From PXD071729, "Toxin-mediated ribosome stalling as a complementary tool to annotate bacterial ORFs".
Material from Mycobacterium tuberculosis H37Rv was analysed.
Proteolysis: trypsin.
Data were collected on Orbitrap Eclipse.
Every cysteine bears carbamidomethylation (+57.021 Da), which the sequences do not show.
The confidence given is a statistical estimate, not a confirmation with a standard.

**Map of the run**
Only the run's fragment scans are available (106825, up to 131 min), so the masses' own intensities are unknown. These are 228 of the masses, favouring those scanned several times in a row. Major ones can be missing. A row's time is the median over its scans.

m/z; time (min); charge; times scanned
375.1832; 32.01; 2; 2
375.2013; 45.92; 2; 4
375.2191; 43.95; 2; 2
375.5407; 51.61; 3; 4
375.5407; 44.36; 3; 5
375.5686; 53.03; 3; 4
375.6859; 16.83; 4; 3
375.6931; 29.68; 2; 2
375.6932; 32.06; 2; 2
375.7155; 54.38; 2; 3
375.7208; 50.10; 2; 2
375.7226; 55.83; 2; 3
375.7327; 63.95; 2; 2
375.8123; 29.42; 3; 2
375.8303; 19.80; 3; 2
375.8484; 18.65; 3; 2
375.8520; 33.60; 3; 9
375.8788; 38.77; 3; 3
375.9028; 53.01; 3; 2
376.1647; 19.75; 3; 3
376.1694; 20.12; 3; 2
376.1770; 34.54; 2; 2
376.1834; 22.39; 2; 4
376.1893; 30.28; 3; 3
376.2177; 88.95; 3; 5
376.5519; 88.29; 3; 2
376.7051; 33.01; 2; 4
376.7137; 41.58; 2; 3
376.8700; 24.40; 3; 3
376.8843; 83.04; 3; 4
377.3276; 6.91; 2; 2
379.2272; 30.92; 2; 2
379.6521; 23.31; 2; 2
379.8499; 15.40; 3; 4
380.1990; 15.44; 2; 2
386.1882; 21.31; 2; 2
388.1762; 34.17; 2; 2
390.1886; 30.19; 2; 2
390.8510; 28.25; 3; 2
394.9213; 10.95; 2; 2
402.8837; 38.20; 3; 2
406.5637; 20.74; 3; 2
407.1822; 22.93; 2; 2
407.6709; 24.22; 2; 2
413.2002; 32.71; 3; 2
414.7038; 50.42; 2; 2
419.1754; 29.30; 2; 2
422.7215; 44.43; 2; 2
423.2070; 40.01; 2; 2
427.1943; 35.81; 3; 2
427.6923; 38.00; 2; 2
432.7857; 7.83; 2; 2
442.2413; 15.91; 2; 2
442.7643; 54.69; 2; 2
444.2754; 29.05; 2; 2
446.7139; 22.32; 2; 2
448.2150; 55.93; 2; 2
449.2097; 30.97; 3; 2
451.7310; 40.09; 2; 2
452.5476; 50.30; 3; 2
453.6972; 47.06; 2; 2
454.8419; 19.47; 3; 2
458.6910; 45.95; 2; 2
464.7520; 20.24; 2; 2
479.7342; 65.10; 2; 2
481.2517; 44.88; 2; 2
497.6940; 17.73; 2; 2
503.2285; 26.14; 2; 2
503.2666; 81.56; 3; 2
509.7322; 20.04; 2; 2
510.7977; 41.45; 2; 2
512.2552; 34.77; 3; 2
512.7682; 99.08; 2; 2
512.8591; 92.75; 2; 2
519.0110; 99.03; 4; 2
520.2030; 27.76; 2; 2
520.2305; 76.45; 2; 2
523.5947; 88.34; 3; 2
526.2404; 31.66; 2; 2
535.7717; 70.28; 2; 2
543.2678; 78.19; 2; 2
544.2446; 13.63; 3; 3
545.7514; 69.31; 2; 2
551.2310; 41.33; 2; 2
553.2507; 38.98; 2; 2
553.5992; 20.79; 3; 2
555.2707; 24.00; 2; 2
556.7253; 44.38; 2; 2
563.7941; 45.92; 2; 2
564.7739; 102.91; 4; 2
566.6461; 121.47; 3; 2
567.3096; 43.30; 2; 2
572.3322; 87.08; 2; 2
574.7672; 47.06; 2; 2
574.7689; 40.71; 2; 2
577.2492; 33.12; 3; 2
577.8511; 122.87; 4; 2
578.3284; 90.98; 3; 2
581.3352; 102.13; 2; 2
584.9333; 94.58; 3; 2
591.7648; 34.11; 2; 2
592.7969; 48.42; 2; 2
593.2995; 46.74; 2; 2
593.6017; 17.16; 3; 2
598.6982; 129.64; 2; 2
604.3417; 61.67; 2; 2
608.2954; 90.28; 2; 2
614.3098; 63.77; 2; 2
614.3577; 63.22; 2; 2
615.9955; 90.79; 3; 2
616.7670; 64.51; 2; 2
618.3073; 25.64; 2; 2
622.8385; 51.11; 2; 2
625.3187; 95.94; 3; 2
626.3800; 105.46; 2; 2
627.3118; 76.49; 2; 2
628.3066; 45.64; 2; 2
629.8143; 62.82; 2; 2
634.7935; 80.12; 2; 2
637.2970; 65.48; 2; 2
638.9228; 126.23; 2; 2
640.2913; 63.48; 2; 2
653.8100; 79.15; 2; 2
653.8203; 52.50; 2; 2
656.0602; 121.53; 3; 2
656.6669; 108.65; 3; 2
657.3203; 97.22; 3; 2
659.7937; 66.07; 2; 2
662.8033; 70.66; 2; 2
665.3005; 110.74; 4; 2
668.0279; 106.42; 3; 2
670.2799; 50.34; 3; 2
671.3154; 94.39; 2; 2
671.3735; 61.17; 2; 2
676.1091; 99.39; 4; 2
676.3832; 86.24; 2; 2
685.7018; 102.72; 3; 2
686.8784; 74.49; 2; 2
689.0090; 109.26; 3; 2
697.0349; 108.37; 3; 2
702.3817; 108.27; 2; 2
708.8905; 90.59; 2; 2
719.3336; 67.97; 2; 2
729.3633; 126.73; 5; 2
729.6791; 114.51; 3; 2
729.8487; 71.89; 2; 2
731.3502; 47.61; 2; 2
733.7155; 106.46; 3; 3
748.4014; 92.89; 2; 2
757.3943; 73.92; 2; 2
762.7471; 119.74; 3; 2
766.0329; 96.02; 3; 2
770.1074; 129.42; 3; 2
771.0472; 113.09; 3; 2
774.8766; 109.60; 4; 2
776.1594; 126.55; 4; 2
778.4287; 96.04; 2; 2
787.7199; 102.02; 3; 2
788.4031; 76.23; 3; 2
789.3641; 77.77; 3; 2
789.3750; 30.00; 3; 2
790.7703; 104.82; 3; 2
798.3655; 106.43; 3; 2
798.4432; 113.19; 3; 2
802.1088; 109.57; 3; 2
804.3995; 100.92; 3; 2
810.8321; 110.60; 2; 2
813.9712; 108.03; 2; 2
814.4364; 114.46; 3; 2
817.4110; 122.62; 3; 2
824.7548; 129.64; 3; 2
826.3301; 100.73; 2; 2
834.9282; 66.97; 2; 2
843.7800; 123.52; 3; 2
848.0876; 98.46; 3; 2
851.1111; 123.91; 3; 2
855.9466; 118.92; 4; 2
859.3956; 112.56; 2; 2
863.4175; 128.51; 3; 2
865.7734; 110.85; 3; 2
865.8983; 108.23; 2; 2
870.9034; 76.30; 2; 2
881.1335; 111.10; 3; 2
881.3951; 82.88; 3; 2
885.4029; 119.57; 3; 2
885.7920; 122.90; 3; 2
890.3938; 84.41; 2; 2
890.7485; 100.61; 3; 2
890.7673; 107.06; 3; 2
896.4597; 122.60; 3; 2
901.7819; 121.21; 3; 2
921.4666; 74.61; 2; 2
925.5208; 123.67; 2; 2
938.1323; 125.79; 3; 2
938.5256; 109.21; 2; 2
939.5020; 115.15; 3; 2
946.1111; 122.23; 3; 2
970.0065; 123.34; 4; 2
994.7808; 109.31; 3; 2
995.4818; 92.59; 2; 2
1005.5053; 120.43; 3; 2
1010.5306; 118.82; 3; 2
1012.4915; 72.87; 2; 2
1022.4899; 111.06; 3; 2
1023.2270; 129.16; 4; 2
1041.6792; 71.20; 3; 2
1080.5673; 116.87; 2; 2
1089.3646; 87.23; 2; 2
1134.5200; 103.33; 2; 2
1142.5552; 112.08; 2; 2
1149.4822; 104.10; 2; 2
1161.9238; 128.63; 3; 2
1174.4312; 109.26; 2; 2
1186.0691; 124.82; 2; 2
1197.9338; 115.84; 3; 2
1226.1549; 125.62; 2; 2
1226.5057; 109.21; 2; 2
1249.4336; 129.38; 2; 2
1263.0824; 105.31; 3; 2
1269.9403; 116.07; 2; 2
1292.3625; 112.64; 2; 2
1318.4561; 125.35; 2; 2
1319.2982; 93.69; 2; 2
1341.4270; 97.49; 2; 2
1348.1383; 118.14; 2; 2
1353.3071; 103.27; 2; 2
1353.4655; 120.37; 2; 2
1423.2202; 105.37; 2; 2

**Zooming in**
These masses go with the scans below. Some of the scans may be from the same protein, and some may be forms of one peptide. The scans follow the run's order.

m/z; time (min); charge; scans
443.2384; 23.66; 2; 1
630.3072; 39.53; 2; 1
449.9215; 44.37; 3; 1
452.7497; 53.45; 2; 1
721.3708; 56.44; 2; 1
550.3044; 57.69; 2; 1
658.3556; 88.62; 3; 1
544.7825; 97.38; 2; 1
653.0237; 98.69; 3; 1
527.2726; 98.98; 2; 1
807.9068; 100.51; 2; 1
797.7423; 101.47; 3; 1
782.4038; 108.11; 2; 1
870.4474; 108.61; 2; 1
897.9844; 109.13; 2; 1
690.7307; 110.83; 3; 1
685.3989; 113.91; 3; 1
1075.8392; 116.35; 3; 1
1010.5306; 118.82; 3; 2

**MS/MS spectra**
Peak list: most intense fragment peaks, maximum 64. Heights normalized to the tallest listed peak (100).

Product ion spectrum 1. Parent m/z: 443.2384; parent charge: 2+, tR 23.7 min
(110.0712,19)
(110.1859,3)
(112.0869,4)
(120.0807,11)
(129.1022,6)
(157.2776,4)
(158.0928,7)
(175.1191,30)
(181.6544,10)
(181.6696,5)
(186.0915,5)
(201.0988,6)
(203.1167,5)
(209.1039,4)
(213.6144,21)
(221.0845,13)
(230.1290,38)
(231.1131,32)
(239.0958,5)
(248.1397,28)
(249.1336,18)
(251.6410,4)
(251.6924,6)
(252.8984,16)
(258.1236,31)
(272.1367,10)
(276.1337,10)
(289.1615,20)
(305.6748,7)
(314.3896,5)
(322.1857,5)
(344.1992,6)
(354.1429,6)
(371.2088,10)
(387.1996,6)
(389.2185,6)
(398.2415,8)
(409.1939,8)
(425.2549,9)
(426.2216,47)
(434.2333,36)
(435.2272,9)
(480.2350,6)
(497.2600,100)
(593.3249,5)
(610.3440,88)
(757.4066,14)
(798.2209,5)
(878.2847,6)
Matches:
1. QFIAHNR (confidence 0.99)
From: Possible bifunctional enzyme long-chain acyl-CoA synthase and lipase (Rv1683, O33185)
Fragment matches:
ion	m/z
y1	175.12
y2	289.16
y3	426.22
y4	497.26
y4(2+)	249.13
y5	610.34
y5(2+)	305.67
y6	757.41
b2	276.13
b3	389.22
y1-NH3	158.09
y2-NH3	272.14
y3-NH3	409.19
y4-NH3	480.24
y5-NH3	593.32
b2-H2O	258.12
b3-H2O	371.21
a2	248.14
parent-H2O(2+)	434.23
int AH	209.10
int IAH	322.19
imm H	110.07
imm R-NH3	112.09
imm F	120.08

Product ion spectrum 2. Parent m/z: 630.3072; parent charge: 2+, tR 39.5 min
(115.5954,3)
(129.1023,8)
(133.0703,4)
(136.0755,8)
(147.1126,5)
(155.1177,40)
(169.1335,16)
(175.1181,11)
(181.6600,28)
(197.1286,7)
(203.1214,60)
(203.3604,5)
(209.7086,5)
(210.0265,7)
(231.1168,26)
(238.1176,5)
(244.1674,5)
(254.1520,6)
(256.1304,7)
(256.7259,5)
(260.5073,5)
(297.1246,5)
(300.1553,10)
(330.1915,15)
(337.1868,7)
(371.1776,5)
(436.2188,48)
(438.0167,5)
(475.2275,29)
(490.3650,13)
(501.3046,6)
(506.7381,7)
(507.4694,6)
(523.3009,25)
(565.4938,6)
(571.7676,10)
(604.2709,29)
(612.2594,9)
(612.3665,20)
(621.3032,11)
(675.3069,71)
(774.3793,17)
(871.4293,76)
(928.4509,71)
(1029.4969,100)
Matches:
1. VMTGPVAEGNER (confidence 0.99)
From: NADH-quinone oxidoreductase subunit M (nuoM, P9WIW5)
Fragment matches:
ion	m/z
y1	175.12
y4	475.23
y5	604.27
y6	675.31
y7	774.38
y8	871.43
y8(2+)	436.22
y9	928.45
y10	1029.50
b2	231.12
y10-NH3(2+)	506.74
y11-H2O(2+)	571.77
b4-H2O	371.18
a2	203.12
parent-H2O(2+)	621.30
int PV-CO	169.13
int PV	197.13
int TGP-H2O	238.12
int GPV	254.15
int TGP	256.13
int VAE	300.16

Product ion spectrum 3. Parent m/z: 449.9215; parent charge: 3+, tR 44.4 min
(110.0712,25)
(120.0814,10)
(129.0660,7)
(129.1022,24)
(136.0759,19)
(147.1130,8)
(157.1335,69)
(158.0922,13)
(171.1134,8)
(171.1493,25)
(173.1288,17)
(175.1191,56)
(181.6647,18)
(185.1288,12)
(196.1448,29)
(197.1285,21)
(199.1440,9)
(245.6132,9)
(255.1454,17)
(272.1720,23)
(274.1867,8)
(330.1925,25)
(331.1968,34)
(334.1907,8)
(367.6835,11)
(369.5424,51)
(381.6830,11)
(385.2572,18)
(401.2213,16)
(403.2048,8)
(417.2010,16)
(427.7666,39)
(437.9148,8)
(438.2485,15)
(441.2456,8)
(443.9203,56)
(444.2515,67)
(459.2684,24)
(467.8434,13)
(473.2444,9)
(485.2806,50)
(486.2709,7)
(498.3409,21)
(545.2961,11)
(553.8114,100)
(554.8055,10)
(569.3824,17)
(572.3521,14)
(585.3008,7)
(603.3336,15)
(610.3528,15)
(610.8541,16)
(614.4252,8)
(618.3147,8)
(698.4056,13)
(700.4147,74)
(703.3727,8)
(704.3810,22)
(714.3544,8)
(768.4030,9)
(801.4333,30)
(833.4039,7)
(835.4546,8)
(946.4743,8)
Matches:
1. QLHDREALLPR (confidence 0.99)
From: Possible bifunctional enzyme long-chain acyl-CoA synthase and lipase (Rv1683, O33185)
Fragment matches:
ion	m/z
y1	175.12
y2	272.17
y3	385.26
y4	498.34
y5	569.38
y7(2+)	427.77
y8(2+)	485.28
y9(2+)	553.81
y9(3+)	369.54
y10(2+)	610.35
y1-NH3	158.09
y2-NH3	255.15
y9-NH3(2+)	545.30
b6-NH3(2+)	381.68
b7-NH3	833.40
b7-NH3(2+)	417.20
b8-NH3	946.47
b8-H2O(2+)	473.24
parent-H2O(3+)	443.92
parent-NH3(3+)	444.25
int AL-CO	157.13
int AL	185.13
imm H	110.07
y10(2+)+i	610.85

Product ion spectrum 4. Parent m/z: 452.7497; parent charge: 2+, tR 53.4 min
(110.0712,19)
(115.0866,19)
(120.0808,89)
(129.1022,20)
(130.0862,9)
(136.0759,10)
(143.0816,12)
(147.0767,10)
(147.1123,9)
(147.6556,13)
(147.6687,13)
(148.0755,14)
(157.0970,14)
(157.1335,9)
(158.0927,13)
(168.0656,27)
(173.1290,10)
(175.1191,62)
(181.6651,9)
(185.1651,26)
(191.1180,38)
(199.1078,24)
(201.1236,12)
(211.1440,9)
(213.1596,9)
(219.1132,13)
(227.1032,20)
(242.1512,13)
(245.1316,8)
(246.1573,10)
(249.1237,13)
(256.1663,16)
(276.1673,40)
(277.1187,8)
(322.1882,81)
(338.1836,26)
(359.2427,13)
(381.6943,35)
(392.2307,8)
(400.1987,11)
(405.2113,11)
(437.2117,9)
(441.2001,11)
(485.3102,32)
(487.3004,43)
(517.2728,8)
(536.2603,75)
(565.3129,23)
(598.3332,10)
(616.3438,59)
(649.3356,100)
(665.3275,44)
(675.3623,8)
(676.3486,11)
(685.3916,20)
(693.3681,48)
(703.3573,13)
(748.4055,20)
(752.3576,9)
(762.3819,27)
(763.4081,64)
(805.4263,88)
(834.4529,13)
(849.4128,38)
Matches:
1. VGVLMETR (confidence 0.99)
From: Possible bifunctional enzyme long-chain acyl-CoA synthase and lipase (Rv1683, O33185)
Fragment matches:
ion	m/z
y1	175.12
y2	276.17
y3	405.21
y5	649.34
y6	748.41
y7	805.43
b2	157.10
b3	256.17
y1-NH3	158.09
a2	129.10
Looks chimeric with: AAFEQLAR (2+), giving b2 143.08, y2 246.16, y3 359.24, y4 487.30, y5 616.34, y6 763.41, y7 834.45

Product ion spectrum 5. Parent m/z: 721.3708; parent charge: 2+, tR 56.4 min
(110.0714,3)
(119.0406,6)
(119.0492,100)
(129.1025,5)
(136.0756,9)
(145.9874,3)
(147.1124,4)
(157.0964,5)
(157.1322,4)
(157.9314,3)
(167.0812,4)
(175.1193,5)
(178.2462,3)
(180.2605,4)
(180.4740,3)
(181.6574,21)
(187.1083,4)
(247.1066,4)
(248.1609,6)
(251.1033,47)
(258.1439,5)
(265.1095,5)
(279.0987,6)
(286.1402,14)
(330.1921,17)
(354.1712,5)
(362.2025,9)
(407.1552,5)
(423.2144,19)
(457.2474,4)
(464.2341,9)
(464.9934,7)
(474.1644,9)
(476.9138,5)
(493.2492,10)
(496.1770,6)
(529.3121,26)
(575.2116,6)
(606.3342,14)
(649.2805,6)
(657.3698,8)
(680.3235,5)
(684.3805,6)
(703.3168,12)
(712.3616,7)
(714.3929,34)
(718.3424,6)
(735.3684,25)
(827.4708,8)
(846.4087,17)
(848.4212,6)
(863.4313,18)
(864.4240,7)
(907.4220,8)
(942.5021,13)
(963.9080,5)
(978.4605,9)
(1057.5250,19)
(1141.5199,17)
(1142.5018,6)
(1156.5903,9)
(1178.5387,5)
Matches:
1. VGEVDDIGQPASVR (confidence 0.99)
From: Possible bifunctional enzyme long-chain acyl-CoA synthase and lipase (Rv1683, O33185)
Fragment matches:
ion	m/z
y1	175.12
y5	529.31
y6	657.37
y7	714.39
y8	827.47
y9	942.50
y10	1057.53
y11	1156.59
b2	157.10
b3	286.14
a2	129.10
a3	258.14
parent-H2O(2+)	712.36

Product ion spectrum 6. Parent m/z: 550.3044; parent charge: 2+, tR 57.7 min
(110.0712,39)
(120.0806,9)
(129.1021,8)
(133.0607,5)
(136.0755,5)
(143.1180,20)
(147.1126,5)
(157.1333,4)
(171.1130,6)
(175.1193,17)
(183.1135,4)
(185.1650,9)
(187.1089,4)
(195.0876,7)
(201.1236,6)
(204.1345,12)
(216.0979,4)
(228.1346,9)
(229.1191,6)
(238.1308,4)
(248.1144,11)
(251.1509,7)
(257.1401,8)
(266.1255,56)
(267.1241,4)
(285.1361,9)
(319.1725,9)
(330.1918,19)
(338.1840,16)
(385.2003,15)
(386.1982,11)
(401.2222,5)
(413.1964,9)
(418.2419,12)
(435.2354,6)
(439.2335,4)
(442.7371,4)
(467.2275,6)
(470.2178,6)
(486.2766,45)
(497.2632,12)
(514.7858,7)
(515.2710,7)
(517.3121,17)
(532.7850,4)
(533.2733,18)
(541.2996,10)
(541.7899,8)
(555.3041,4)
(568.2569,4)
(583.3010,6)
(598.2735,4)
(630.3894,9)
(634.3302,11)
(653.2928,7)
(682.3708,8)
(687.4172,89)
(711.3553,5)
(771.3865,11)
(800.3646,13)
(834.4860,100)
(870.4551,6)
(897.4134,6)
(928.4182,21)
Matches:
1. AGHFGLVVGSR (confidence 0.99)
From: Possible bifunctional enzyme long-chain acyl-CoA synthase and lipase (Rv1683, O33185)
Fragment matches:
ion	m/z
y1	175.12
y3	319.17
y4	418.24
y5	517.31
y6	630.39
y7	687.42
y8	834.49
y9(2+)	486.28
y10(2+)	514.79
b3	266.13
b4	413.20
b5	470.22
b6	583.30
b7	682.37
b3-H2O	248.11
a3	238.13
a4	385.20
a6	555.30
parent-H2O(2+)	541.30
parent-NH3(2+)	541.79
int GH	195.09
int HF-CO	257.14
int HF	285.14
imm H	110.07
imm F	120.08
Looks chimeric with: AVGAFAEDYR (2+), giving b2 171.11, b3 228.13, y2 338.18, y5 653.29, y6 800.36, y8 928.42

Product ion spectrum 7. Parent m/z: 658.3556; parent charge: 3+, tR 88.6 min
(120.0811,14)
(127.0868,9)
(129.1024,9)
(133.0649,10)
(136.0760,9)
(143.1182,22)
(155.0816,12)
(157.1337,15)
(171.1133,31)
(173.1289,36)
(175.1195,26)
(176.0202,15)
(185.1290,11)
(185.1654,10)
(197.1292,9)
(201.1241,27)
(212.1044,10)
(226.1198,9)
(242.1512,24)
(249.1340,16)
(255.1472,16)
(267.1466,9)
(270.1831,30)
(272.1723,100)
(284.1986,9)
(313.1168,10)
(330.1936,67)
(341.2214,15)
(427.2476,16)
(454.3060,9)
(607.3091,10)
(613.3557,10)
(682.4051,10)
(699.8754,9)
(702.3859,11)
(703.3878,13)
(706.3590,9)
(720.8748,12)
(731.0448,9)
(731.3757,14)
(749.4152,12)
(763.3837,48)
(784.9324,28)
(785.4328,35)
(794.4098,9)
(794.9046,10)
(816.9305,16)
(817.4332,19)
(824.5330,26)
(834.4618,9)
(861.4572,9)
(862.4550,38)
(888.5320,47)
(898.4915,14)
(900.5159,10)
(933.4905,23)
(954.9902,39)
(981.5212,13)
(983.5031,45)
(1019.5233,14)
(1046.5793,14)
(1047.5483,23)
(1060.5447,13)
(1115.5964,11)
Matches:
1. LGAVAVVM[+15.9949]RPDTDLSASVR (confidence 0.90)
From: Possible bifunctional enzyme long-chain acyl-CoA synthase and lipase (Rv1683, O33185)
Fragment matches:
ion	m/z
y1	175.12
y10	1060.54
y15(2+)	816.93
b2	171.11
b3	242.15
b4	341.22
y15-CH4SO(2+)	784.93
a2	143.12
y15-CH4SO(2+)+i	785.43
y15(2+)+i	817.43
Looks chimeric with: AVVIAVGGVYDPR (2+), giving b3 270.18, y2 272.17, b5 454.31, y6 706.36, y7 763.38, y9 933.49

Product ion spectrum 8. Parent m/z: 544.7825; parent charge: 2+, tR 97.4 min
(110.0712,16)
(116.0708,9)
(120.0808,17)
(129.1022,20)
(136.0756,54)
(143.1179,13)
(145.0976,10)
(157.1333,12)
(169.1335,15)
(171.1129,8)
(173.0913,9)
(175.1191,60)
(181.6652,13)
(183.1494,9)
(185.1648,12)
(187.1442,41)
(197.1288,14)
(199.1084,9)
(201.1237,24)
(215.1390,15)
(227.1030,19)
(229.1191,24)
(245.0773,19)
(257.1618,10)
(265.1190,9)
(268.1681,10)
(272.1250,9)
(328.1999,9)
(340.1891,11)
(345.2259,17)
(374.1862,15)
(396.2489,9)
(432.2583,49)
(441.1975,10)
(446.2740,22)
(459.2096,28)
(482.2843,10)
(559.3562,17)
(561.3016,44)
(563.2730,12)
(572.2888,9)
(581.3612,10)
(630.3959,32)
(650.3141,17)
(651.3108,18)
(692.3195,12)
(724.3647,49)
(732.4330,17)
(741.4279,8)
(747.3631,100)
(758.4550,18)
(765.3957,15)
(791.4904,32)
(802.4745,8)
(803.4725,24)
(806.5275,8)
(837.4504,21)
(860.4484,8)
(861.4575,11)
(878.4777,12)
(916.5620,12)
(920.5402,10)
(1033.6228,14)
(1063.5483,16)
Matches:
1. LDIPSWMAR (confidence 0.99)
From: Possible bifunctional enzyme long-chain acyl-CoA synthase and lipase (Rv1683, O33185)
Fragment matches:
ion	m/z
y1	175.12
y4	563.27
y5	650.31
y6	747.36
y6(2+)	374.19
y7	860.45
b2	229.12
a2	201.12
Looks chimeric with: TIDEIPELYESAVR (3+), giving b2 215.14, y3 345.23, y4 432.26, b4 459.21, y5 561.30, y6 724.36, y7 837.45, y9 1063.55

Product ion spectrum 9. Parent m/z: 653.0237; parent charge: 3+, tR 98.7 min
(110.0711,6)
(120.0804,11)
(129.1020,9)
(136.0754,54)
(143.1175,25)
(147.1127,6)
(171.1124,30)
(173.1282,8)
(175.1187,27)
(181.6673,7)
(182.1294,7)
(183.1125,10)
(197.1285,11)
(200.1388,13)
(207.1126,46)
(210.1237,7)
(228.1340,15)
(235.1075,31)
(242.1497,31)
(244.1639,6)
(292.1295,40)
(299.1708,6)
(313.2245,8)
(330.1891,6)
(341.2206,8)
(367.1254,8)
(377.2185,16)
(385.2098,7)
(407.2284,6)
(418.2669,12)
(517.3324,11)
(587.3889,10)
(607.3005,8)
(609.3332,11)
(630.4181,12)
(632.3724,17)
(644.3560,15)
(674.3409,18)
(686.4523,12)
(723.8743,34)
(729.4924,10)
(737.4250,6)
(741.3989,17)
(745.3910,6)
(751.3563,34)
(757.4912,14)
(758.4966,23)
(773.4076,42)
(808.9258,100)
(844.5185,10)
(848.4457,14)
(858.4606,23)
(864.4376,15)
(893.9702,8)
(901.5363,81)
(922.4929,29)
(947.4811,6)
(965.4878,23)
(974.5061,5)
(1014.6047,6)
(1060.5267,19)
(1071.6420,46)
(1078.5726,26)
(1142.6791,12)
Compared with scan 7, this peptide measures about 16.00 Da lighter. Recurring here: that scan's b2, b3, b4, y1 and y10. Moved by the same mass, divided by the ion's charge: that scan's y15(2+) to 808.93.
Matches:
1. LGAVAVVMRPDTDLSASVR (confidence 0.99)
From: Possible bifunctional enzyme long-chain acyl-CoA synthase and lipase (Rv1683, O33185)
Fragment matches:
ion	m/z
y1	175.12
y6	632.37
y8	848.45
y10	1060.53
y12(2+)	674.34
y13(2+)	723.87
y14(2+)	773.41
y15(2+)	808.93
y16(2+)	858.46
y17(2+)	893.97
y18(2+)	922.49
b2	171.11
b3	242.15
b4	341.22
a2	143.12
a4	313.22
int GAV	228.13
int GAVA	299.17
Looks chimeric with: YAGIGDVIVATVK (2+), giving y1 147.11, b2 235.11, b3 292.13, y4 418.27, y5 517.33, y6 630.42, y7 729.49, y8 844.52, y9 901.54, y11 1071.64, y12 1142.68

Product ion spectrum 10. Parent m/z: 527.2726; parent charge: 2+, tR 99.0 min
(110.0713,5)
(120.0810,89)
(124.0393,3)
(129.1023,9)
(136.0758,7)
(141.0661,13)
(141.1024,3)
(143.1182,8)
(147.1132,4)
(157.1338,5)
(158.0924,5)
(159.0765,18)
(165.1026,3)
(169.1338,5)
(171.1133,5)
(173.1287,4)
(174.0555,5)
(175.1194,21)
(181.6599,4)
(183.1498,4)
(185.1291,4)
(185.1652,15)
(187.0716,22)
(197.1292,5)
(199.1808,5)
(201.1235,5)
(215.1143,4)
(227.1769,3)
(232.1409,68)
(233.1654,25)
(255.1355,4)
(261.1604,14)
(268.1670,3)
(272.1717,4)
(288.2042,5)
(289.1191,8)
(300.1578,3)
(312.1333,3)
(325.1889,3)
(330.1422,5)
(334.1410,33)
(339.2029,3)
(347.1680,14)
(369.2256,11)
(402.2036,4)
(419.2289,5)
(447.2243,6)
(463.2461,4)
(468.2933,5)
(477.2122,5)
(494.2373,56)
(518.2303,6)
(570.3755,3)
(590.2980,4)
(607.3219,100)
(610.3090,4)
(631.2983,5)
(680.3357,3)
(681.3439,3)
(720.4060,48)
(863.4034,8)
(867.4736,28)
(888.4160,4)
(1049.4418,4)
Matches:
1. GEFLLFDGR (confidence 0.99)
From: Possible bifunctional enzyme long-chain acyl-CoA synthase and lipase (Rv1683, O33185)
Fragment matches:
ion	m/z
y1	175.12
y2	232.14
y3	347.17
y4	494.24
y5	607.32
y6	720.41
y7	867.47
b2	187.07
b3	334.14
b4	447.22
y1-NH3	158.09
y2-NH3	215.11
y3-NH3	330.14
y4-NH3	477.21
y5-NH3	590.30
a2	159.08
a4	419.23
int LL-CO	199.18
int LL	227.18
int FL-CO	233.17
int FL	261.16
imm F	120.08

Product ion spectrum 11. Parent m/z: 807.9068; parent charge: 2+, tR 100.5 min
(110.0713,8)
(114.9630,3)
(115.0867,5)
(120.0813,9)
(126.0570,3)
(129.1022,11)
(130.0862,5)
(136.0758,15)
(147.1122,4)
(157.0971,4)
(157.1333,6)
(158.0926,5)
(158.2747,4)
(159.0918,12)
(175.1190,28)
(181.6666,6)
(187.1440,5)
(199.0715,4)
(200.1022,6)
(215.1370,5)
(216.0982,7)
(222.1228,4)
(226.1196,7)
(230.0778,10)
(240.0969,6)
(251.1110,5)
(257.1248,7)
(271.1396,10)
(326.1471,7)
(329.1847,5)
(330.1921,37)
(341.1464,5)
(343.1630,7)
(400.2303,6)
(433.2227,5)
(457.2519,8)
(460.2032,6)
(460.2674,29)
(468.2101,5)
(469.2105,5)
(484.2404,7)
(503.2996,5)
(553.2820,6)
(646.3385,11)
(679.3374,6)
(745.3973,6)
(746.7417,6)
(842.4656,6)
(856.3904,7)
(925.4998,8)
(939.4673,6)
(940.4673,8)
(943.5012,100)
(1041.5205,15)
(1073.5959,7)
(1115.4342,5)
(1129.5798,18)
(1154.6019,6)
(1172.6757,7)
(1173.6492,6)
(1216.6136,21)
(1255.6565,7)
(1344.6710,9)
Matches:
1. AAQQSWPTVADWVR (confidence 0.99)
From: Possible bifunctional enzyme long-chain acyl-CoA synthase and lipase (Rv1683, O33185)
Fragment matches:
ion	m/z
y1	175.12
y3	460.27
y6	745.40
y8	943.50
y9	1129.58
y10	1216.61
y11	1344.67
b3	271.14
y1-NH3	158.09
a2	115.09
int AQ	200.10
int QS	216.10
int QQ	257.12
int PTVAD	484.24
imm W	159.09

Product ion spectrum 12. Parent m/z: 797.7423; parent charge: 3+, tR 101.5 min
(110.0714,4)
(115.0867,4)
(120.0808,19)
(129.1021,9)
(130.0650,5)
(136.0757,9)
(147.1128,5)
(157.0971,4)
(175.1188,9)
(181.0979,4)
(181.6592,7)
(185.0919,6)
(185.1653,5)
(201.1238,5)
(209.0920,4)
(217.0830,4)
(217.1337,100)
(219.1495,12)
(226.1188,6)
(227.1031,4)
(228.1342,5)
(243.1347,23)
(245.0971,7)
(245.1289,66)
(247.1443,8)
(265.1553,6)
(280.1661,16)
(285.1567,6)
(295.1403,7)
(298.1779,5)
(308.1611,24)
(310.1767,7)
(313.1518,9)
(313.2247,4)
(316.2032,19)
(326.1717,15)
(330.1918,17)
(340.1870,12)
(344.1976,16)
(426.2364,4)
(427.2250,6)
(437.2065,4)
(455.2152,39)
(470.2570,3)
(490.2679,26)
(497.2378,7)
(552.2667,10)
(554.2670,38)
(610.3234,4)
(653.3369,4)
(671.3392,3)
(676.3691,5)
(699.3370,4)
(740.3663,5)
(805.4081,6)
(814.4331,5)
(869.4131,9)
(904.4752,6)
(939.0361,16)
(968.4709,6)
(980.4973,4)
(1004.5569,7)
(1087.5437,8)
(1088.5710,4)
Matches:
1. LGGLETGSVPSPSQIVESVPM[+15.9949]YK (confidence 0.90)
From: Possible bifunctional enzyme long-chain acyl-CoA synthase and lipase (Rv1683, O33185)
Fragment matches:
ion	m/z
y1	147.11
y2	310.18
y4	554.27
y5	653.34
y6	740.37
y7	869.41
y8	968.47
b3	228.13
b5	470.26
b9	814.43
y1-H2O	129.10
y4-CH4SO	490.27
y6-CH4SO	676.37
y7-CH4SO	805.41
y8-CH4SO	904.48
b7-H2O	610.32
b11-H2O	980.50
imm Y	136.08

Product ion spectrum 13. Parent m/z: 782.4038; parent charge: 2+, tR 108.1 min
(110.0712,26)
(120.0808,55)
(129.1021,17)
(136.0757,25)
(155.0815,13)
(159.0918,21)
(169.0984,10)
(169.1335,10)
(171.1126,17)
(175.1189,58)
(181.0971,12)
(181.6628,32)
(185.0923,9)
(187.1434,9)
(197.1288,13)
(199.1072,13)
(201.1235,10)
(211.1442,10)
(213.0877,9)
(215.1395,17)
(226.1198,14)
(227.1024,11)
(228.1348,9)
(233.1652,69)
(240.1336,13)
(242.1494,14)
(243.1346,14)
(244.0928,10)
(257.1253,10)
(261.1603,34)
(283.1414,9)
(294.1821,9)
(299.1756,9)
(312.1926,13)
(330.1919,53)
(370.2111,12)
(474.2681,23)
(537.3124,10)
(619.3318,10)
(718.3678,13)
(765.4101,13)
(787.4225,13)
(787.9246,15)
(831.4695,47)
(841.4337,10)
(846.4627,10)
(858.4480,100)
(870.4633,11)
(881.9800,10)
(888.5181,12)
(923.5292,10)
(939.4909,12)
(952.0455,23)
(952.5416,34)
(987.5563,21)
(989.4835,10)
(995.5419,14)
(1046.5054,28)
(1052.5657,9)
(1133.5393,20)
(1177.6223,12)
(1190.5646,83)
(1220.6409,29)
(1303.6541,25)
Matches:
1. LFIGSGMPTGLWER (confidence 0.99)
From: Possible bifunctional enzyme long-chain acyl-CoA synthase and lipase (Rv1683, O33185)
Fragment matches:
ion	m/z
y1	175.12
y7	858.45
y8	989.48
y9	1046.51
y10	1133.54
y11	1190.56
y12	1303.65
b2	261.16
a2	233.17
imm F	120.08
imm W	159.09

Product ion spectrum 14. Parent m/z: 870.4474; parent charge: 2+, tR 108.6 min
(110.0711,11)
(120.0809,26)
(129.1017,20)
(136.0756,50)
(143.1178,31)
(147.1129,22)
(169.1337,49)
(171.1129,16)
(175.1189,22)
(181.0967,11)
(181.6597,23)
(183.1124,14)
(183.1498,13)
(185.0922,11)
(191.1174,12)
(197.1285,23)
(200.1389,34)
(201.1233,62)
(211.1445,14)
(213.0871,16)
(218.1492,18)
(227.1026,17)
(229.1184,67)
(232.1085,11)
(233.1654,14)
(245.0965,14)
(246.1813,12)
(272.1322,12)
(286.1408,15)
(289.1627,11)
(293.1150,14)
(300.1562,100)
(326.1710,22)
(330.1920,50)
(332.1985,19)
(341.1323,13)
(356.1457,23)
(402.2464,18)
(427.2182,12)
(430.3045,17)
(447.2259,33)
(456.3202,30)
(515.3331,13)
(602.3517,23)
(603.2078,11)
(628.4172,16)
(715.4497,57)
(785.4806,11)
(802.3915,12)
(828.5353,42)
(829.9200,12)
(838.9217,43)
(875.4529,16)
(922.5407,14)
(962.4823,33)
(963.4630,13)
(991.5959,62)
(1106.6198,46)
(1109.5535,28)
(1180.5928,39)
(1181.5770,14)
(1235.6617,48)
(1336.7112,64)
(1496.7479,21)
Matches:
1. DLAFIAFSSADGDLVAK (confidence 0.99)
From: Possible bifunctional enzyme long-chain acyl-CoA synthase and lipase (Rv1683, O33185)
Fragment matches:
ion	m/z
y1	147.11
y2	218.15
y4	430.30
y6	602.35
y9	875.45
y10	962.48
y11	1109.55
y12	1180.59
b2	229.12
b3	300.16
b4	447.23
y1-H2O	129.10
y2-H2O	200.14
a2	201.12
int GDL	286.14
int LAF	332.20
imm F	120.08
Looks chimeric with: M[+15.9949]PCTEDYLSLILNR (2+), giving y1 175.12, b2 245.10, y2 289.16, y3 402.25, y4 515.33, y5 628.42, y6 715.45, y7 828.54, y8 991.60, y9 1106.62, y10 1235.66, y11 1336.71, y12 1496.75

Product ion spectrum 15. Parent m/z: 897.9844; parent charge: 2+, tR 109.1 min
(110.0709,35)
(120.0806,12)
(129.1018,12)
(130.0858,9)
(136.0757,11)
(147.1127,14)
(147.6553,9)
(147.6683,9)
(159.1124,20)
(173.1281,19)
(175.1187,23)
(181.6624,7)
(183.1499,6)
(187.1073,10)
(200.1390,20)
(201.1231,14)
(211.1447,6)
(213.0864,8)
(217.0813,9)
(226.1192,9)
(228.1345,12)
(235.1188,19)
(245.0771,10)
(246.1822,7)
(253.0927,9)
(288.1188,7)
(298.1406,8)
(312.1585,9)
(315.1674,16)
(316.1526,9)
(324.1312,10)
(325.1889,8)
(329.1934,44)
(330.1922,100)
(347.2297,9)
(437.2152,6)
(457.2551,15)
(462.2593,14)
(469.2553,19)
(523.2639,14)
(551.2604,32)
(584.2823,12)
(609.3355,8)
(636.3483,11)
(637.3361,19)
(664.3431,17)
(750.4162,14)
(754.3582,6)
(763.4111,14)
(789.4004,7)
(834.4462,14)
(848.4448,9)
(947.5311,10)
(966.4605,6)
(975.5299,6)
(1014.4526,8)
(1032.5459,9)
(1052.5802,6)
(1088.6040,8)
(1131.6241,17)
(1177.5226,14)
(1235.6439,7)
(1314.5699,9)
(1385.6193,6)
Matches:
1. NLADHIVALSEAVDTVK (confidence 0.99)
From: Possible bifunctional enzyme long-chain acyl-CoA synthase and lipase (Rv1683, O33185)
Fragment matches:
ion	m/z
y1	147.11
y2	246.18
y3	347.23
y4	462.26
y8	848.44
y10	1032.55
y11	1131.62
b2	228.13
b5	551.26
b6	664.34
b7	763.41
b8	834.45
b9	947.53
y1-H2O	129.10
y1-NH3	130.09
a2	200.14
a5	523.26
a6	636.35
int SEA	288.12
int VDT-H2O	298.14
int VDT	316.15
int ADH	324.13
int LADH	437.22
imm H	110.07

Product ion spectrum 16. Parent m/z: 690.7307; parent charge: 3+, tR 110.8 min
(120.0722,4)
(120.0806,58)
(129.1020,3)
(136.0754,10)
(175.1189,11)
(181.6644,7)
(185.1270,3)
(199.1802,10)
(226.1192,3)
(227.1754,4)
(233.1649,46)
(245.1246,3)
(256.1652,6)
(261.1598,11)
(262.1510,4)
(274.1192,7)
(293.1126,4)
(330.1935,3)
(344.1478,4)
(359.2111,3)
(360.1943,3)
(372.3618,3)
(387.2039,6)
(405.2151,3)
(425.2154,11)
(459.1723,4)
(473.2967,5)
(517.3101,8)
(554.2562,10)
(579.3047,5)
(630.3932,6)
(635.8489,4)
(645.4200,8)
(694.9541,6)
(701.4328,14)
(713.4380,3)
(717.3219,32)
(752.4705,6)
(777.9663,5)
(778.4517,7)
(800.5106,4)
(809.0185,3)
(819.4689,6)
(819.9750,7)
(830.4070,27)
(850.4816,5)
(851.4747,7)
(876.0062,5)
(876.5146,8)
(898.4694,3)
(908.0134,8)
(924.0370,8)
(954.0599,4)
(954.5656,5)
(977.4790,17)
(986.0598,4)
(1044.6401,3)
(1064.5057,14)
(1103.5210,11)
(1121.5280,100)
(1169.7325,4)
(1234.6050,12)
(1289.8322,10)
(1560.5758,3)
Matches:
1. VGVLM[+15.9949]ETRPSALVAIAALSR (confidence 0.99)
From: Possible bifunctional enzyme long-chain acyl-CoA synthase and lipase (Rv1683, O33185)
Fragment matches:
ion	m/z
y1	175.12
y2	262.15
y5	517.31
y6	630.39
y7	701.43
y8	800.51
y14(2+)	713.44
y15(2+)	777.97
y16(2+)	851.47
y17(2+)	908.01
y19(2+)	986.06
b3	256.17
b11(2+)	579.30
b12(2+)	635.85
y2-NH3	245.12
y16-CH4SO(2+)	819.47
y19-CH4SO(2+)	954.06
a2	129.10
y16-CH4SO(2+)+i	819.98
y19-CH4SO(2+)+i	954.57

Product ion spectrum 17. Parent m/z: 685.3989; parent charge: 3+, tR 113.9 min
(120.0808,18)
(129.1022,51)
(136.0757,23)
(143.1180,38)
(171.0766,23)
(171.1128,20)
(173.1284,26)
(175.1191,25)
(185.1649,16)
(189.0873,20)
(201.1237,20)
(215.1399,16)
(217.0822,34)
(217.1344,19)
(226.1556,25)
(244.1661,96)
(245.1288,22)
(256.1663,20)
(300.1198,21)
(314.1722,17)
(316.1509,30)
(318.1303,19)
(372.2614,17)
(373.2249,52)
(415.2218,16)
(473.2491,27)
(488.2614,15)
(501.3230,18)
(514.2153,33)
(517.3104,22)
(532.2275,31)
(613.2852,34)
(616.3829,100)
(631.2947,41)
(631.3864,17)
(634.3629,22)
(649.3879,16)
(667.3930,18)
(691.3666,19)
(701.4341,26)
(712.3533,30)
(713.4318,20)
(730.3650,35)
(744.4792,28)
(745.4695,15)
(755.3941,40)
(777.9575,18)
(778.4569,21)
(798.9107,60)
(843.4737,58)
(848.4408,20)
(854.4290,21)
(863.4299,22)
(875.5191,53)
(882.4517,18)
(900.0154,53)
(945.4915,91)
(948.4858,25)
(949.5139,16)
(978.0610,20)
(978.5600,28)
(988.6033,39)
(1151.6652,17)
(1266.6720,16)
Against scan 16, this peptide measures about 16.00 Da lighter. The peaks in common include scan 16's b3, y1, y5, y7, y14(2+) and y15(2+). Moved by the same mass, divided by the ion's charge: scan 16's y16(2+) to 843.47, y17(2+) to 900.02, y19(2+) to 978.06.
Matches:
1. VGVLMETRPSALVAIAALSR (confidence 0.90)
From: Possible bifunctional enzyme long-chain acyl-CoA synthase and lipase (Rv1683, O33185)
Fragment matches:
ion	m/z
y1	175.12
y5	517.31
y7	701.43
y14(2+)	713.43
y15(2+)	777.96
y16(2+)	843.47
y17(2+)	900.02
y19(2+)	978.06
b3	256.17
a2	129.10
y15(2+)+i	778.46
y19(2+)+i	978.56

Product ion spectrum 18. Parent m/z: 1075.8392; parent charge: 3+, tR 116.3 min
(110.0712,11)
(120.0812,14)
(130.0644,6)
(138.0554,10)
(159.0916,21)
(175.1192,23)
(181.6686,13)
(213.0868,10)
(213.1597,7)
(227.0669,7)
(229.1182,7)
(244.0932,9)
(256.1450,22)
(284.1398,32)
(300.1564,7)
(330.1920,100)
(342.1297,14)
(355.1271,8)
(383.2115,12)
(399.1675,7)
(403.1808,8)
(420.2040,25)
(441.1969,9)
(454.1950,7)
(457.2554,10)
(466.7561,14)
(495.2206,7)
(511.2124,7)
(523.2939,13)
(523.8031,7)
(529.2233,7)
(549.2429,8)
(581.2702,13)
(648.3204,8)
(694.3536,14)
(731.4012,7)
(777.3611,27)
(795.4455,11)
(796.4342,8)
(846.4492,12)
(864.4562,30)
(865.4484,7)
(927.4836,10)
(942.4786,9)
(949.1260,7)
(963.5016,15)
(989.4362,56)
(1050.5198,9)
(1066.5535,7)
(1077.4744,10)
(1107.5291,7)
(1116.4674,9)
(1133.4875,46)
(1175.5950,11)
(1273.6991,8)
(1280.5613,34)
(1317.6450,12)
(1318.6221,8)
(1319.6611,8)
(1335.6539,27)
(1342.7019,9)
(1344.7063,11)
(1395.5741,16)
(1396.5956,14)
Matches:
1. EDGAVGILHASGLDPWVIDFGSPDEVEGGMR (confidence 0.90)
From: Possible bifunctional enzyme long-chain acyl-CoA synthase and lipase (Rv1683, O33185)
Fragment matches:
ion	m/z
y1	175.12
y4	420.20
y5	549.24
y6	648.32
y7	777.36
y9	989.44
y9(2+)	495.22
y11	1133.49
y12	1280.56
y13	1395.57
b6	529.22
b10	963.50
b11	1050.52
b12	1107.53
b14	1335.65
y4-NH3	403.18
y11-NH3	1116.47
b2-H2O	227.07
b4-H2O	355.13
b5-H2O	454.20
b6-H2O	511.21
b14-H2O	1317.65
int DP	213.09
int VI	213.16
int LD	229.12
int DGA	244.09
int PW-CO	256.15
int PW	284.14
int PDE	342.13
int DPW	399.17
int PDEV	441.20
imm H	110.07
imm F	120.08
imm W	159.09

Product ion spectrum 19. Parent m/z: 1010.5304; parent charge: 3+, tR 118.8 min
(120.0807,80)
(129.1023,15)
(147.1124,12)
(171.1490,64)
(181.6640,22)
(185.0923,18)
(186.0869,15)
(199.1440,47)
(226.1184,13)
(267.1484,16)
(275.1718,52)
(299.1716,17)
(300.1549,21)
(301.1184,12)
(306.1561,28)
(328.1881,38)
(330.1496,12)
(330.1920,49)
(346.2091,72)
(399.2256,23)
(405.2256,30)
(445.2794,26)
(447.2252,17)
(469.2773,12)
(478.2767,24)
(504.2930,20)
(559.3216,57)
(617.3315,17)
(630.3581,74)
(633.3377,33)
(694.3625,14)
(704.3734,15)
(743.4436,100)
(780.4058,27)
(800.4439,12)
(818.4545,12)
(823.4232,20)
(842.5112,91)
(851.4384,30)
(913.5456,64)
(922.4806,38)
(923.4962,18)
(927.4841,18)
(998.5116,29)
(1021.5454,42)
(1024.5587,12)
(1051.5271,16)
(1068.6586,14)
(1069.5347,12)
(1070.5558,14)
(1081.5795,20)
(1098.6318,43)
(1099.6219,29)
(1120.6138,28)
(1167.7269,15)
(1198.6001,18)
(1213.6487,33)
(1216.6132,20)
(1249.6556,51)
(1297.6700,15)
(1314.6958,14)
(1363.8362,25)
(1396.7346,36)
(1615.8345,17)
Matches:
1. VVEAFAPAHVVEFFATTDGQAVLANVAGAK (confidence 0.99)
From: Possible bifunctional enzyme long-chain acyl-CoA synthase and lipase (Rv1683, O33185)
Fragment matches:
ion	m/z
y1	147.11
y3	275.17
y4	346.21
y5	445.28
y6	559.32
y7	630.36
y8	743.44
y9	842.51
y10	913.55
y12	1098.63
y13	1213.65
y14	1314.70
b2	199.14
b3	328.19
b4	399.23
b6	617.33
b9	922.48
b10	1021.55
b11	1120.61
b12	1249.66
b13	1396.73
y1-H2O	129.10
y14-NH3	1297.67
y17-H2O	1615.83
y24-NH3(2+)	1198.60
a2	171.15
int GQ	186.09
int QAV	299.17
int VEA	300.15
int PAH	306.16
int PAHV	405.23
int VEAF	447.23
int PAHVV	504.29
int PAHVVE	633.34
imm F	120.08
Looks chimeric with: VAHGLPAATPWDIGGPQPVVQQLVALGAIR (3+), giving b5 478.28, b9 818.45, y10 1068.66, y11 1167.73, b12 1216.61, y13 1363.84

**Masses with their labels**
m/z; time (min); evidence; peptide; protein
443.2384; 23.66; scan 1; QFIAHNR; Possible bifunctional enzyme long-chain acyl-CoA synthase and lipase (O33185)
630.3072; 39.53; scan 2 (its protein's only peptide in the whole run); VMTGPVAEGNER; nuoM (rests on one peptide)
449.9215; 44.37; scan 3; QLHDREALLPR; Possible bifunctional enzyme long-chain acyl-CoA synthase and lipase (O33185)
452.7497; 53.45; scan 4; VGVLMETR; Possible bifunctional enzyme long-chain acyl-CoA synthase and lipase (O33185)
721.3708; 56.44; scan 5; VGEVDDIGQPASVR; Possible bifunctional enzyme long-chain acyl-CoA synthase and lipase (O33185)
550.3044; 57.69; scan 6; AGHFGLVVGSR; Possible bifunctional enzyme long-chain acyl-CoA synthase and lipase (O33185)
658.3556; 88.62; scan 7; LGAVAVVM[+15.9949]RPDTDLSASVR; Possible bifunctional enzyme long-chain acyl-CoA synthase and lipase (O33185)
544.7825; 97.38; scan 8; LDIPSWMAR; Possible bifunctional enzyme long-chain acyl-CoA synthase and lipase (O33185)
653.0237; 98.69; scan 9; LGAVAVVMRPDTDLSASVR; Possible bifunctional enzyme long-chain acyl-CoA synthase and lipase (O33185)
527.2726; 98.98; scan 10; GEFLLFDGR; Possible bifunctional enzyme long-chain acyl-CoA synthase and lipase (O33185)
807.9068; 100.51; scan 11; AAQQSWPTVADWVR; Possible bifunctional enzyme long-chain acyl-CoA synthase and lipase (O33185)
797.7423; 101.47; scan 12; LGGLETGSVPSPSQIVESVPM[+15.9949]YK; Possible bifunctional enzyme long-chain acyl-CoA synthase and lipase (O33185)
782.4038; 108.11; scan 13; LFIGSGMPTGLWER; Possible bifunctional enzyme long-chain acyl-CoA synthase and lipase (O33185)
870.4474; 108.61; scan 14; DLAFIAFSSADGDLVAK; Possible bifunctional enzyme long-chain acyl-CoA synthase and lipase (O33185)
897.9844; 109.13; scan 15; NLADHIVALSEAVDTVK; Possible bifunctional enzyme long-chain acyl-CoA synthase and lipase (O33185)
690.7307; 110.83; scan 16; VGVLM[+15.9949]ETRPSALVAIAALSR; Possible bifunctional enzyme long-chain acyl-CoA synthase and lipase (O33185)
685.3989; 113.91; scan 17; VGVLMETRPSALVAIAALSR; Possible bifunctional enzyme long-chain acyl-CoA synthase and lipase (O33185)
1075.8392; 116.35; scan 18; EDGAVGILHASGLDPWVIDFGSPDEVEGGMR; Possible bifunctional enzyme long-chain acyl-CoA synthase and lipase (O33185)
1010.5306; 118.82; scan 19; VVEAFAPAHVVEFFATTDGQAVLANVAGAK; Possible bifunctional enzyme long-chain acyl-CoA synthase and lipase (O33185)

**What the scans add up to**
- Scans 1, 3, 4, 5, 6, 7, 8, 9, 10, 11, 12, 13, 14, 15, 16, 17, 18 and 19: 16 peptides of Possible bifunctional enzyme long-chain acyl-CoA synthase and lipase (Rv1683, O33185). These scans cover residues 29-51, 89-119, 121-137, 208-216, 237-247, 273-279, 305-318, 336-360, 464-472, 501-539, 612-628 and 729-772 of its 999 residues.